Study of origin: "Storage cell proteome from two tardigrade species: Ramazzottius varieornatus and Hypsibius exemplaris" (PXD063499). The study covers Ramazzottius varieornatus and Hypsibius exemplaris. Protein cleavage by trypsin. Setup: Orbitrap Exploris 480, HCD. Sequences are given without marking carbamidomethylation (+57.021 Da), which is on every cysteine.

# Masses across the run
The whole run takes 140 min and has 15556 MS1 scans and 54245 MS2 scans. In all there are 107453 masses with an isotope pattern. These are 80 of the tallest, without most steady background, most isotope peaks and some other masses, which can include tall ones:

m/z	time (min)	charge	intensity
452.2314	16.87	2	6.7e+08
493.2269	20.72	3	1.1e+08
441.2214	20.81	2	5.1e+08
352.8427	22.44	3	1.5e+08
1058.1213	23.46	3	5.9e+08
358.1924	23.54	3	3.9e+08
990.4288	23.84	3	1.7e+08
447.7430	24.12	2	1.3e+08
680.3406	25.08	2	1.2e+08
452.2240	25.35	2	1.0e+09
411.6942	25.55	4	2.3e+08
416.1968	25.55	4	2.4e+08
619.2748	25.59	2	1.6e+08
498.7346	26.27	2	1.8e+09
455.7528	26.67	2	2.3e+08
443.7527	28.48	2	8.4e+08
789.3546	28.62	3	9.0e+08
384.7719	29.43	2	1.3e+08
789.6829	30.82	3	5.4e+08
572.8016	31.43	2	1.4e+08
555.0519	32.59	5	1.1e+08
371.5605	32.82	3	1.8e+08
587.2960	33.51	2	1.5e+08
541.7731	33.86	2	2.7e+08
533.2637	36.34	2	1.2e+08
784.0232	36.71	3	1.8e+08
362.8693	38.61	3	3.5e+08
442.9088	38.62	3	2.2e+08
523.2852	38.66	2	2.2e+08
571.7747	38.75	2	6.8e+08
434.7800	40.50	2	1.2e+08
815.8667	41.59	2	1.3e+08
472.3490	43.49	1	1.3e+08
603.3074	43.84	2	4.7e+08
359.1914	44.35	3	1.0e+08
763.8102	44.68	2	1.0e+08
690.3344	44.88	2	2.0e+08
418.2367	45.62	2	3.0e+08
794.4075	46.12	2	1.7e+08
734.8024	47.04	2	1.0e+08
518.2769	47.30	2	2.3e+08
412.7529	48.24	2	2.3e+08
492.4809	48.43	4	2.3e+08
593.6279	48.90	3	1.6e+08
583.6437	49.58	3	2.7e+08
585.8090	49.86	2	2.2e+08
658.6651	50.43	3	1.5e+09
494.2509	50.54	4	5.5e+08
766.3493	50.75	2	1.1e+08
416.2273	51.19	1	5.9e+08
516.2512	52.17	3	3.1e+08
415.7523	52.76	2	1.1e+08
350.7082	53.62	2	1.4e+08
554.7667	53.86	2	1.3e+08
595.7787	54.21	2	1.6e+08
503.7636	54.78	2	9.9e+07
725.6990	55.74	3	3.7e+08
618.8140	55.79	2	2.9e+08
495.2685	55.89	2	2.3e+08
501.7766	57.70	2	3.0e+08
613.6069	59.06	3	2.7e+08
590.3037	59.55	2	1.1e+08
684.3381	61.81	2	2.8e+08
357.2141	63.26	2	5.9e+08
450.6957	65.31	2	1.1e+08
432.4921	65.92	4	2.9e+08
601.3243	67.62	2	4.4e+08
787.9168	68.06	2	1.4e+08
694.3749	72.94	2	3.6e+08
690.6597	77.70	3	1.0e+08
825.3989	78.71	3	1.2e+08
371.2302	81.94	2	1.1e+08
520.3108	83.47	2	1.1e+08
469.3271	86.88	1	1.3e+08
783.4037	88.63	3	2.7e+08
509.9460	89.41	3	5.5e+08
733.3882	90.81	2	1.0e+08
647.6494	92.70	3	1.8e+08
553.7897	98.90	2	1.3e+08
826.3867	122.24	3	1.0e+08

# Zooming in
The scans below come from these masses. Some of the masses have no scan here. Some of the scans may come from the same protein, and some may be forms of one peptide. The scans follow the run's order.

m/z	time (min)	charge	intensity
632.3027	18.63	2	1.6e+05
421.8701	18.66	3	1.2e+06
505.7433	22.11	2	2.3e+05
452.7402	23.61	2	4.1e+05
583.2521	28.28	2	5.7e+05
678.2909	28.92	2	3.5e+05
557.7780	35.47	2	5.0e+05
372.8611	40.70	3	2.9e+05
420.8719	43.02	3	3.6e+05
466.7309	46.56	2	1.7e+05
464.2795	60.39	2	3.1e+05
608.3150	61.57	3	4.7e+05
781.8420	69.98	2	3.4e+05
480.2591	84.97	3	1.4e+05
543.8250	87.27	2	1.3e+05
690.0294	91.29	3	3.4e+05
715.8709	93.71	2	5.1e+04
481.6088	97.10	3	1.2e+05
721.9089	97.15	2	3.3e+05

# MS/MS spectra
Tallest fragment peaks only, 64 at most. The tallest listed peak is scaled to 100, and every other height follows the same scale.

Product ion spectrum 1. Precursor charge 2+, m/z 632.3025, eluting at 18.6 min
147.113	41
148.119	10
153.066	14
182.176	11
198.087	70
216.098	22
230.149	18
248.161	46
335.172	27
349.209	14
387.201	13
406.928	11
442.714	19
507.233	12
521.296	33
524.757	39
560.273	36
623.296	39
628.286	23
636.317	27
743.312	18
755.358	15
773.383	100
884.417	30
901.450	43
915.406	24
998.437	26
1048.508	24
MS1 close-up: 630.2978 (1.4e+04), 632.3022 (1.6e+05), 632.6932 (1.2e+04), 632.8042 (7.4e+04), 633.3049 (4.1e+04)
Shortlist:
#1 GSAFQHDTATTK (confident)
Source protein: Reticulon-like protein (RvY_14519-1, A0A1D1VRL3)
Ions assigned:
y1: 147.113
b3-H2O: 198.087
b3: 216.098
y2-H2O: 230.149
y2: 248.161
y3: 349.209
y8-NH3²⁺: 442.714
y5: 521.296
y9²⁺: 524.757
y10²⁺: 560.273
prec-H2O²⁺: 623.296
b6: 628.286
y6: 636.317
b7: 743.312
y7-H2O: 755.358
y7: 773.383
y8-NH3: 884.417
y8: 901.450
b9: 915.406
b10-H2O: 998.437
y9: 1048.508

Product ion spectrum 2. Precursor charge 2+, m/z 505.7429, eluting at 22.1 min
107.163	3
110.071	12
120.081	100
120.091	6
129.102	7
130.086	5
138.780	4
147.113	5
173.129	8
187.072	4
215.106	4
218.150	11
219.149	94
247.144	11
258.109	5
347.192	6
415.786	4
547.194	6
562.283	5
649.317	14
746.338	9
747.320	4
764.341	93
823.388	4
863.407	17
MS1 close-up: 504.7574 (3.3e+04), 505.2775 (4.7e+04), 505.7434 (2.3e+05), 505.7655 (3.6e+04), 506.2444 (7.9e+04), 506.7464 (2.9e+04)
Shortlist:
#1 FVDSSQEAK (confident)
Source protein: Dihydrolipoamide acetyltransferase component of pyruvate dehydrogenase complex (RvY_02197-1, A0A1D1UQW7)
Ions assigned:
imm. F: 120.081
y1-H2O: 129.102
y1-NH3: 130.086
y1: 147.113
y2: 218.150
a2: 219.149
b2: 247.144
internal-QE: 258.109
y3: 347.192
y5: 562.283
y6: 649.317
y7-H2O: 746.338
y7-NH3: 747.320
y7: 764.341
y8: 863.407

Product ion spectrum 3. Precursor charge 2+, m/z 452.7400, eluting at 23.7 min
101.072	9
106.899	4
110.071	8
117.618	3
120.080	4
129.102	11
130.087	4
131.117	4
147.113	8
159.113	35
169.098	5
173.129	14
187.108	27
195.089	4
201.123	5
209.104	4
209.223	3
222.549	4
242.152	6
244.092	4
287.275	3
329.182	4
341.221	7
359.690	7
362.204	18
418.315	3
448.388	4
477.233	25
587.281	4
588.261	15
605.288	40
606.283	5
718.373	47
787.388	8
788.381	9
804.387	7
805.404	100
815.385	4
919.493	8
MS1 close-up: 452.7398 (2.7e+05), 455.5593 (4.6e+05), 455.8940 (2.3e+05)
Shortlist:
#1 VSLQDSQK (confident)
Source protein: GCS light chain (RvY_02049-1, A0A1D1UIE1)
Ions assigned:
imm. Q: 101.072
y1-H2O: 129.102
y1-NH3: 130.087
y1: 147.113
a2: 159.113
b2-H2O: 169.098
internal-SL-CO: 173.129
b2: 187.108
internal-SL: 201.123
internal-LQ: 242.152
internal-QD: 244.092
internal-SLQ: 329.182
y6²⁺: 359.690
y3: 362.204
y4: 477.233
y5-H2O: 587.281
y5-NH3: 588.261
y5: 605.288
y6: 718.373
y7-H2O: 787.388
y7-NH3: 788.381
y7: 805.404

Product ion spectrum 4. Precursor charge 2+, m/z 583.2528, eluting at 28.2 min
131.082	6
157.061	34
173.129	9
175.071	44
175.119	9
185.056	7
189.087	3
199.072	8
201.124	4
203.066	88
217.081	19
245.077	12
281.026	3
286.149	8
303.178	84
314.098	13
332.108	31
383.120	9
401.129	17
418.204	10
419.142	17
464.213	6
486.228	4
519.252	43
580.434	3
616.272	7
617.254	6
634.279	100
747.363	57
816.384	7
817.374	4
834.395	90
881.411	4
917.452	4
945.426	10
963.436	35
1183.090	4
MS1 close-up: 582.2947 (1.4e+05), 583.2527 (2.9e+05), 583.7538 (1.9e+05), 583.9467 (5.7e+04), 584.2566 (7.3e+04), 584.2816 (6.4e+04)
Shortlist:
#1 SDESLDTDQR (confident)
Source protein: Reticulon-like protein (RvY_14519-1, A0A1D1VRL3)
Ions assigned:
internal-SL-CO: 173.129
a2: 175.071
y1: 175.119
b2-H2O: 185.056
internal-ES-CO: 189.087
internal-ES-H2O: 199.072
internal-SL: 201.124
b2: 203.066
internal-ES: 217.081
internal-DE: 245.077
y2-NH3: 286.149
y2: 303.178
b3-H2O: 314.098
b3: 332.108
b4-H2O: 401.129
y3: 418.204
b4: 419.142
y4: 519.252
y5-H2O: 616.272
y5-NH3: 617.254
y5: 634.279
y6: 747.363
y7-H2O: 816.384
y7-NH3: 817.374
y7: 834.395
y8-H2O: 945.426
y8: 963.436

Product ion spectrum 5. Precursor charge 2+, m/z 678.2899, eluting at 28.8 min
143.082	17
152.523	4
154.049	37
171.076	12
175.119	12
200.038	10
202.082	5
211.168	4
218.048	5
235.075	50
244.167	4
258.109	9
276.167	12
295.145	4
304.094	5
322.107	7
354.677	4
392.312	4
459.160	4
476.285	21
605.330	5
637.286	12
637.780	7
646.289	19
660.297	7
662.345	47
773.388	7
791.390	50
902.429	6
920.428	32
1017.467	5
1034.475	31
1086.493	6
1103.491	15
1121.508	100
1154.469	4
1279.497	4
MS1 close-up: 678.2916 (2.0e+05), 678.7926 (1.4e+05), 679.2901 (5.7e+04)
Shortlist:
#1 SM[Oxidation]SNEEGESLTR (confident)
Source protein: Fe2OG dioxygenase domain-containing protein (RvY_04597-1, A0A1D1US54)
Ions assigned:
b2-CH4SO: 171.076
y1: 175.119
internal-SN: 202.082
b2: 235.075
b3-CH4SO: 258.109
y2: 276.167
b3-H2O: 304.094
b3: 322.107
y4: 476.285
y5: 605.330
prec-CH4SO²⁺: 646.289
y6: 662.345
y7: 791.390
y8-H2O: 902.429
y8: 920.428
y9: 1034.475
y10-H2O: 1103.491
y10: 1121.508

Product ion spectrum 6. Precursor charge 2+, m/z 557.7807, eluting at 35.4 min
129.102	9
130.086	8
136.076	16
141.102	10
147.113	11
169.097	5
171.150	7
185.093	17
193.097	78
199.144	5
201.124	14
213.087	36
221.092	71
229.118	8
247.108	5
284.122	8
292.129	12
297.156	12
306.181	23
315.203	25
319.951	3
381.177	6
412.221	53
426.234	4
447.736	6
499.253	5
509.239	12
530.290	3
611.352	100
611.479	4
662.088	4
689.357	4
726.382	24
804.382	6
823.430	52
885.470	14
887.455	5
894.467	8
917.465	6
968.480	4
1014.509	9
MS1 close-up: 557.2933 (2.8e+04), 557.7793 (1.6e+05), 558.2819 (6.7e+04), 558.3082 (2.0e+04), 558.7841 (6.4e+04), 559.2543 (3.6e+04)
Shortlist:
#1 GYAPDPAQPAK (confident)
Source protein: Apolipoprotein D (RvY_04463-1, A0A1D1UYH8)
Ions assigned:
y1-H2O: 129.102
y1-NH3: 130.086
imm. Y: 136.076
internal-AP-CO: 141.102
y1: 147.113
internal-AP: 169.097
internal-PD-CO: 185.093
a2: 193.097
y2-NH3: 201.124
internal-PD: 213.087
b2: 221.092
internal-APD: 284.122
b3: 292.129
internal-PAQ: 297.156
y6²⁺: 306.181
y3: 315.203
internal-APDP: 381.177
y8²⁺: 412.221
y4-NH3: 426.234
y9²⁺: 447.736
internal-PDPAQ: 509.239
y6: 611.352
y7: 726.382
y8: 823.430
y9: 894.467

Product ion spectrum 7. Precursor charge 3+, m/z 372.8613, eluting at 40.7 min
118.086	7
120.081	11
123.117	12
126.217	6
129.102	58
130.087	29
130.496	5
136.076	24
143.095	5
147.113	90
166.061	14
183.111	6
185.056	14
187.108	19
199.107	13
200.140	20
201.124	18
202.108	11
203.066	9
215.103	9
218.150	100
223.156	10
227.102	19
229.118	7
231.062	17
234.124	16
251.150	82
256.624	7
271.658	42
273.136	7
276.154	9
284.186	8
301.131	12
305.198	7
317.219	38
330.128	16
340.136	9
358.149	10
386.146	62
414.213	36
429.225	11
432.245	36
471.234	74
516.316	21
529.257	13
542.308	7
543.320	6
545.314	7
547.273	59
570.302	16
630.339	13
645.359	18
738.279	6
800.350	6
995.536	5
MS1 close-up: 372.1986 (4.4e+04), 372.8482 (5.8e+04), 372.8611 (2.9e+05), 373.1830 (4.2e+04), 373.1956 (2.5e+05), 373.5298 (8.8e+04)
Shortlist:
#1 IHYGVDDVAK (confident)
Source protein: Dihydrolipoamide acetyltransferase component of pyruvate dehydrogenase complex (RvY_02197-1, A0A1D1UQW7)
Ions assigned:
y1-H2O: 129.102
y1-NH3: 130.087
imm. Y: 136.076
y1: 147.113
internal-VD-CO: 187.108
y2-H2O: 200.140
y2-NH3: 201.124
internal-DD-CO: 203.066
internal-VD: 215.103
y2: 218.150
a2: 223.156
internal-DD: 231.062
b2: 251.150
internal-HY-CO: 273.136
internal-HY: 301.131
y3: 317.219
internal-VDD: 330.128
internal-HYG: 358.149
b3: 414.213
y4: 432.245
b4: 471.234
y5-H2O: 529.257
a5: 542.308
y5: 547.273
b5: 570.302
b7: 800.350

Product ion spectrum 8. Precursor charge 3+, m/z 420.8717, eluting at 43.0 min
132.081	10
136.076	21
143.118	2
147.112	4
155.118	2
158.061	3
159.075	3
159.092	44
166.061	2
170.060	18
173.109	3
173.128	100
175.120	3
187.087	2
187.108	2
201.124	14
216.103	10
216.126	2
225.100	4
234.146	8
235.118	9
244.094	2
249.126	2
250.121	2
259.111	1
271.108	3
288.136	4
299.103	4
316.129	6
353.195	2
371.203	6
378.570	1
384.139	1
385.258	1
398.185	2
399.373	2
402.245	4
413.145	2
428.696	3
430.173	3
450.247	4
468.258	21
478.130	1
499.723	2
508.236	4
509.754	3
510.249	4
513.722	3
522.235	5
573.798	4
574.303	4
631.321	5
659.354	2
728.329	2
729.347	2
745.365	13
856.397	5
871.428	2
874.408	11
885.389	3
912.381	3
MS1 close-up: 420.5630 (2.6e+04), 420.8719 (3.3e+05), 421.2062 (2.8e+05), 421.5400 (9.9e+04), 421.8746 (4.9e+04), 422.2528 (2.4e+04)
Shortlist:
#1 TVWENYPHSK (confident)
Source protein: TLC domain-containing protein (RvY_13823-1, A0A1D1VWM7)
Ions assigned:
imm. Y: 136.076
y1: 147.112
imm. W: 159.092
a2: 173.128
b2: 201.124
internal-HS: 225.100
y2: 234.146
internal-PH: 235.118
internal-EN: 244.094
internal-WE-CO: 288.136
internal-WE: 316.129
y3-H2O: 353.195
y3: 371.203
internal-YPH: 398.185
internal-WEN: 430.173
y4-H2O: 450.247
y4: 468.258
y8-NH3²⁺: 522.235
y5: 631.321
y6: 745.365
y7-H2O: 856.397
y7: 874.408

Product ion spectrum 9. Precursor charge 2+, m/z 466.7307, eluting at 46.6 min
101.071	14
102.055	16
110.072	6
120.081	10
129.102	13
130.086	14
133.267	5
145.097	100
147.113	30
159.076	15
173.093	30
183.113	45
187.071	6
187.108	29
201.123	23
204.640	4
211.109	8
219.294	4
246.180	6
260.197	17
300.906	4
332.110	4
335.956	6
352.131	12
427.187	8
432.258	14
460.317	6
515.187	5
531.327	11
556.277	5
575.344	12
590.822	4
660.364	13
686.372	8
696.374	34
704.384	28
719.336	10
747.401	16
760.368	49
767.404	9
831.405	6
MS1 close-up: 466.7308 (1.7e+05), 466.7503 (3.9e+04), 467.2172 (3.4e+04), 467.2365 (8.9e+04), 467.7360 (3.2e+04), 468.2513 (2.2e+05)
Shortlist:
#1 TAGFM[Oxidation]YVK (fairly confident)
Source protein: Fe2OG dioxygenase domain-containing protein (RvY_04597-1, A0A1D1US54)
Ions assigned:
imm. F: 120.081
y1-H2O: 129.102
y1-NH3: 130.086
a2: 145.097
y1: 147.113
b2: 173.093
y2: 246.180
internal-GFM[Oxidation]: 352.131
y4: 556.277
y6-CH4SO: 696.374
y6: 760.368
y7-CH4SO: 767.404
y7: 831.405

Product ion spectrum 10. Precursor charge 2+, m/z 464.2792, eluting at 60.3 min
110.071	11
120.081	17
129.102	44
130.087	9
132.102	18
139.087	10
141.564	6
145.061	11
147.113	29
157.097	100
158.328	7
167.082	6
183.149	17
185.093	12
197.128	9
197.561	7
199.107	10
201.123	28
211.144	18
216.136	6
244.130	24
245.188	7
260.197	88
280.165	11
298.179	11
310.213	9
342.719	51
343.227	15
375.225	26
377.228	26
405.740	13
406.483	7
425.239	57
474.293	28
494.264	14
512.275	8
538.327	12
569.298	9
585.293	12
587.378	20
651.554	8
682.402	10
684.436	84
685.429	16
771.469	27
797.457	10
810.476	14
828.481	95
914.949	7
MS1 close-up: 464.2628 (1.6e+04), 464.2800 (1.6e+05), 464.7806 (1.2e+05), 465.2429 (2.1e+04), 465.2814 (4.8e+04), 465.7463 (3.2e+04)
Shortlist:
#1 VGSPLVDIK (confident)
Source protein: Dihydrolipoamide acetyltransferase component of pyruvate dehydrogenase complex (RvY_02197-1, A0A1D1UQW7)
Ions assigned:
a2: 129.102
y1-NH3: 130.087
b2-H2O: 139.087
internal-GS: 145.061
y1: 147.113
b2: 157.097
internal-SP-H2O: 167.082
internal-PL-CO: 183.149
internal-SP: 185.093
internal-PL: 211.144
a3: 216.136
b3: 244.130
y2: 260.197
internal-SPL-H2O: 280.165
internal-SPL: 298.179
internal-PLV: 310.213
y6²⁺: 342.719
y3: 375.225
y7-H2O²⁺: 377.228
y8-H2O²⁺: 405.740
internal-PLVD: 425.239
y4: 474.293
internal-PLVDI: 538.327
y5: 587.378
y6: 684.436
y7: 771.469
y8-H2O: 810.476
y8: 828.481

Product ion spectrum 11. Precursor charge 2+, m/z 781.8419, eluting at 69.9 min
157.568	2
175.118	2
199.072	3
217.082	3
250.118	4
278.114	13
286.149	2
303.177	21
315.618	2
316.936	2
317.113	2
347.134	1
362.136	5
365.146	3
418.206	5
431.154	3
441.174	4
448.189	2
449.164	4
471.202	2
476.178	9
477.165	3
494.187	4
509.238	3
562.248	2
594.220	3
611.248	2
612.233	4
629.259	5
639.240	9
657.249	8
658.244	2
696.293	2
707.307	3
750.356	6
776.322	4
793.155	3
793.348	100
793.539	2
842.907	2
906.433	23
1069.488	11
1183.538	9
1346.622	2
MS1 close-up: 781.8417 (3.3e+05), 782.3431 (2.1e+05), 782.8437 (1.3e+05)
Shortlist:
#1 ESYNYIPYDDQR (confident)
Source protein: Fe2OG dioxygenase domain-containing protein (RvY_04597-1, A0A1D1US54)
Ions assigned:
y1: 175.118
b2-H2O: 199.072
b2: 217.082
internal-YN-CO: 250.118
internal-YN: 278.114
y2-NH3: 286.149
y2: 303.177
internal-SYN-H2O: 347.134
b3-H2O: 362.136
internal-SYN: 365.146
y3: 418.206
internal-YNY: 441.174
b4-H2O: 476.178
b4-NH3: 477.165
b4: 494.187
a5: 629.259
b5-H2O: 639.240
b5: 657.249
y5: 696.293
y6-NH3: 776.322
y6: 793.348
y7: 906.433
y8: 1069.488
y9: 1183.538

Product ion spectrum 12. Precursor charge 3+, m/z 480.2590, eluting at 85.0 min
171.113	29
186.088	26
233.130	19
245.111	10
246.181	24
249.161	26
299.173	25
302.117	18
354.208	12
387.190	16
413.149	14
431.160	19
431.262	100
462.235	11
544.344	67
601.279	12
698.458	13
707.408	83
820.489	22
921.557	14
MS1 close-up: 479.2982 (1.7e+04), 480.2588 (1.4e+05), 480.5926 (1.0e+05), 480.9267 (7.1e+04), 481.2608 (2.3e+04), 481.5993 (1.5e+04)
Shortlist:
#1 AVESMTLYLGQVK (confident)
Source protein: Lysosome-associated membrane glycoprotein 5 (RvY_07847, A0A1D1VBY7)
Ions assigned:
b2: 171.113
internal-GQ: 186.088
y2: 246.181
internal-LGQ: 299.173
y6²⁺: 354.208
b4: 387.190
y4: 431.262
internal-YLGQ: 462.235
y5: 544.344
y6: 707.408
y7: 820.489

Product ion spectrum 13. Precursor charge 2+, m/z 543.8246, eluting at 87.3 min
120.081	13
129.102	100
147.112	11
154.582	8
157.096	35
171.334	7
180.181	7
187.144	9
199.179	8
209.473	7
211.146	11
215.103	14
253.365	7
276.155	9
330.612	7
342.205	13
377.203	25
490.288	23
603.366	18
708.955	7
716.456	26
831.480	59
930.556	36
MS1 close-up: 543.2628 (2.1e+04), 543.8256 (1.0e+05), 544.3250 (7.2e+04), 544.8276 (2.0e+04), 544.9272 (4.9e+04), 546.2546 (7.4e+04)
Shortlist:
#1 GVVDLIITEK (confident)
Source protein: Succinyl-CoA:3-ketoacid-coenzyme A transferase (RvY_11967-1, A0A1D1VHW5)
Ions assigned:
a2: 129.102
y1: 147.112
b2: 157.096
internal-VD: 215.103
y2: 276.155
internal-DLI: 342.205
y3: 377.203
y4: 490.288
y5: 603.366
y6: 716.456
y7: 831.480
y8: 930.556

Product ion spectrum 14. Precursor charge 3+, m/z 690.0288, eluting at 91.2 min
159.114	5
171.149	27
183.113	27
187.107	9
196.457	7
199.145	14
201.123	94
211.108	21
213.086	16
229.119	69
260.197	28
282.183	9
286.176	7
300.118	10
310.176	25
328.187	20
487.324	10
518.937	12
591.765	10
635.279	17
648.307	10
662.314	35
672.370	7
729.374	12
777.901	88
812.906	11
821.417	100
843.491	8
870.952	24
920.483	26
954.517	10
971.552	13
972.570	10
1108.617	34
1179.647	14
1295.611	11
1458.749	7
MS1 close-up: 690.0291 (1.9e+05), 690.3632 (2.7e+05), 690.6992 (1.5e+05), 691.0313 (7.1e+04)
Shortlist:
#1 EVVVSPDYAHQQLDNILK (confident)
Source protein: Reticulon-like protein (RvY_14519-1, A0A1D1VRL3)
Ions assigned:
internal-VS-CO: 159.114
internal-VV-CO: 171.149
internal-VS: 187.107
internal-VV: 199.145
a2: 201.123
b2-H2O: 211.108
internal-PD: 213.086
b2: 229.119
y2: 260.197
internal-VVS: 286.176
internal-SPD: 300.118
b3-H2O: 310.176
b3: 328.187
y4: 487.324
y12²⁺: 729.374
y13²⁺: 777.901
y14-NH3²⁺: 812.906
y14²⁺: 821.417
y7: 843.491
y15²⁺: 870.952
y16²⁺: 920.483
y8-NH3: 954.517
y8: 971.552
y9: 1108.617
y10: 1179.647

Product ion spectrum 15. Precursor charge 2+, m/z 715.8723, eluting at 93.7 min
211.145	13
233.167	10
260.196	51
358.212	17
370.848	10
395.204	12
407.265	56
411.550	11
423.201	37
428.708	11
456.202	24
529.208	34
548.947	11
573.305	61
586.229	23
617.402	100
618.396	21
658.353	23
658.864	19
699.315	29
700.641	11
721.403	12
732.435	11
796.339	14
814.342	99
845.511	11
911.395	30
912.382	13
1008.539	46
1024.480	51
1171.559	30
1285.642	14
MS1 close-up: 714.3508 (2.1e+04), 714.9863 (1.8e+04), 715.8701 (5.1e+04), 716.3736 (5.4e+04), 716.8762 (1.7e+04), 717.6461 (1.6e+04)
Shortlist: no peptide assigned

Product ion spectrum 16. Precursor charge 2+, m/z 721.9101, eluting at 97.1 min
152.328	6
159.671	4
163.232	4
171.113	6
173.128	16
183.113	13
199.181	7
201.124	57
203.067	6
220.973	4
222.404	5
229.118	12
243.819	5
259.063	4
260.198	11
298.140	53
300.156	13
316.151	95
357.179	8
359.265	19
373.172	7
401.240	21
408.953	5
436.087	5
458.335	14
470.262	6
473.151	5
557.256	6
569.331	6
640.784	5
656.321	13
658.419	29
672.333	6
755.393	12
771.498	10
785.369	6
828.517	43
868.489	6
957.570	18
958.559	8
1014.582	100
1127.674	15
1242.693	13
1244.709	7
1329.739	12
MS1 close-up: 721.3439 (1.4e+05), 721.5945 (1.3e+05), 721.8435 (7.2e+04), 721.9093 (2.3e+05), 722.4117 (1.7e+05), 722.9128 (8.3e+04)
Shortlist:
#1 LSDIGEGIAEVVIK (confident)
Source protein: Dihydrolipoamide acetyltransferase component of pyruvate dehydrogenase complex (RvY_02197-1, A0A1D1UQW7)
Ions assigned:
internal-IG: 171.113
a2: 173.128
b2-H2O: 183.113
b2: 201.124
internal-SD: 203.067
internal-DI: 229.118
y2: 260.198
b3-H2O: 298.140
internal-IGE: 300.156
b3: 316.151
internal-IGEG: 357.179
y3: 359.265
internal-SDIG: 373.172
y4: 458.335
y6: 658.419
b7: 672.333
y7: 771.498
y8: 828.517
y9: 957.570
y10: 1014.582
y11: 1127.674
y12: 1242.693
y13: 1329.739

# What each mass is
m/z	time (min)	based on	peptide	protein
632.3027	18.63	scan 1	GSAFQHDTATTK	Reticulon-like protein (A0A1D1VRL3)
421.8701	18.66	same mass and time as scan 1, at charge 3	GSAFQHDTATTK	Reticulon-like protein (A0A1D1VRL3)
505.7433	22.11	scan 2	FVDSSQEAK	Dihydrolipoamide acetyltransferase component of pyruvate dehydrogenase complex (A0A1D1UQW7)
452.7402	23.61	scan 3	VSLQDSQK	GCS light chain (A0A1D1UIE1)
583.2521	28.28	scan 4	SDESLDTDQR	Reticulon-like protein (A0A1D1VRL3)
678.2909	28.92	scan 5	SM[Oxidation]SNEEGESLTR	Fe2OG dioxygenase domain-containing protein (A0A1D1US54)
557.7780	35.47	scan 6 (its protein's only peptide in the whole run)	GYAPDPAQPAK	Apolipoprotein D (A0A1D1UYH8) (rests on one peptide)
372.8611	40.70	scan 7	IHYGVDDVAK	Dihydrolipoamide acetyltransferase component of pyruvate dehydrogenase complex (A0A1D1UQW7)
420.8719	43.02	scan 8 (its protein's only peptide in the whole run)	TVWENYPHSK	TLC domain-containing protein (A0A1D1VWM7) (rests on one peptide)
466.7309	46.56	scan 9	TAGFM[Oxidation]YVK	Fe2OG dioxygenase domain-containing protein (A0A1D1US54)
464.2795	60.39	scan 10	VGSPLVDIK	Dihydrolipoamide acetyltransferase component of pyruvate dehydrogenase complex (A0A1D1UQW7)
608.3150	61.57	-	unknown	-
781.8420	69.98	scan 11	ESYNYIPYDDQR	Fe2OG dioxygenase domain-containing protein (A0A1D1US54)
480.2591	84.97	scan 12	AVESMTLYLGQVK	Lysosome-associated membrane glycoprotein 5 (A0A1D1VBY7)
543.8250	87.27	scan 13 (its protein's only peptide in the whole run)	GVVDLIITEK	Succinyl-CoA:3-ketoacid-coenzyme A transferase (A0A1D1VHW5) (rests on one peptide)
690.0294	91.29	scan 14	EVVVSPDYAHQQLDNILK	Reticulon-like protein (A0A1D1VRL3)
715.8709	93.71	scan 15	unknown	-
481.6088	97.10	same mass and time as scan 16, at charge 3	LSDIGEGIAEVVIK	Dihydrolipoamide acetyltransferase component of pyruvate dehydrogenase complex (A0A1D1UQW7)
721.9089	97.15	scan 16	LSDIGEGIAEVVIK	Dihydrolipoamide acetyltransferase component of pyruvate dehydrogenase complex (A0A1D1UQW7)

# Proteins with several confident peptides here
- Scans 1, 4 and 14: 3 peptides of Reticulon-like protein (RvY_14519-1, A0A1D1VRL3). These scans cover residues 91-112 and 262-279 of its 408 residues.
- Scans 2, 7, 10 and 16: 4 peptides of Dihydrolipoamide acetyltransferase component of pyruvate dehydrogenase complex (RvY_02197-1, A0A1D1UQW7). These scans cover residues 93-106, 145-163 and 238-246 of its 523 residues.
- Scans 5, 9 and 11: 3 peptides of Fe2OG dioxygenase domain-containing protein (RvY_04597-1, A0A1D1US54). These scans cover residues 33-40, 100-111 and 179-190 of its 314 residues.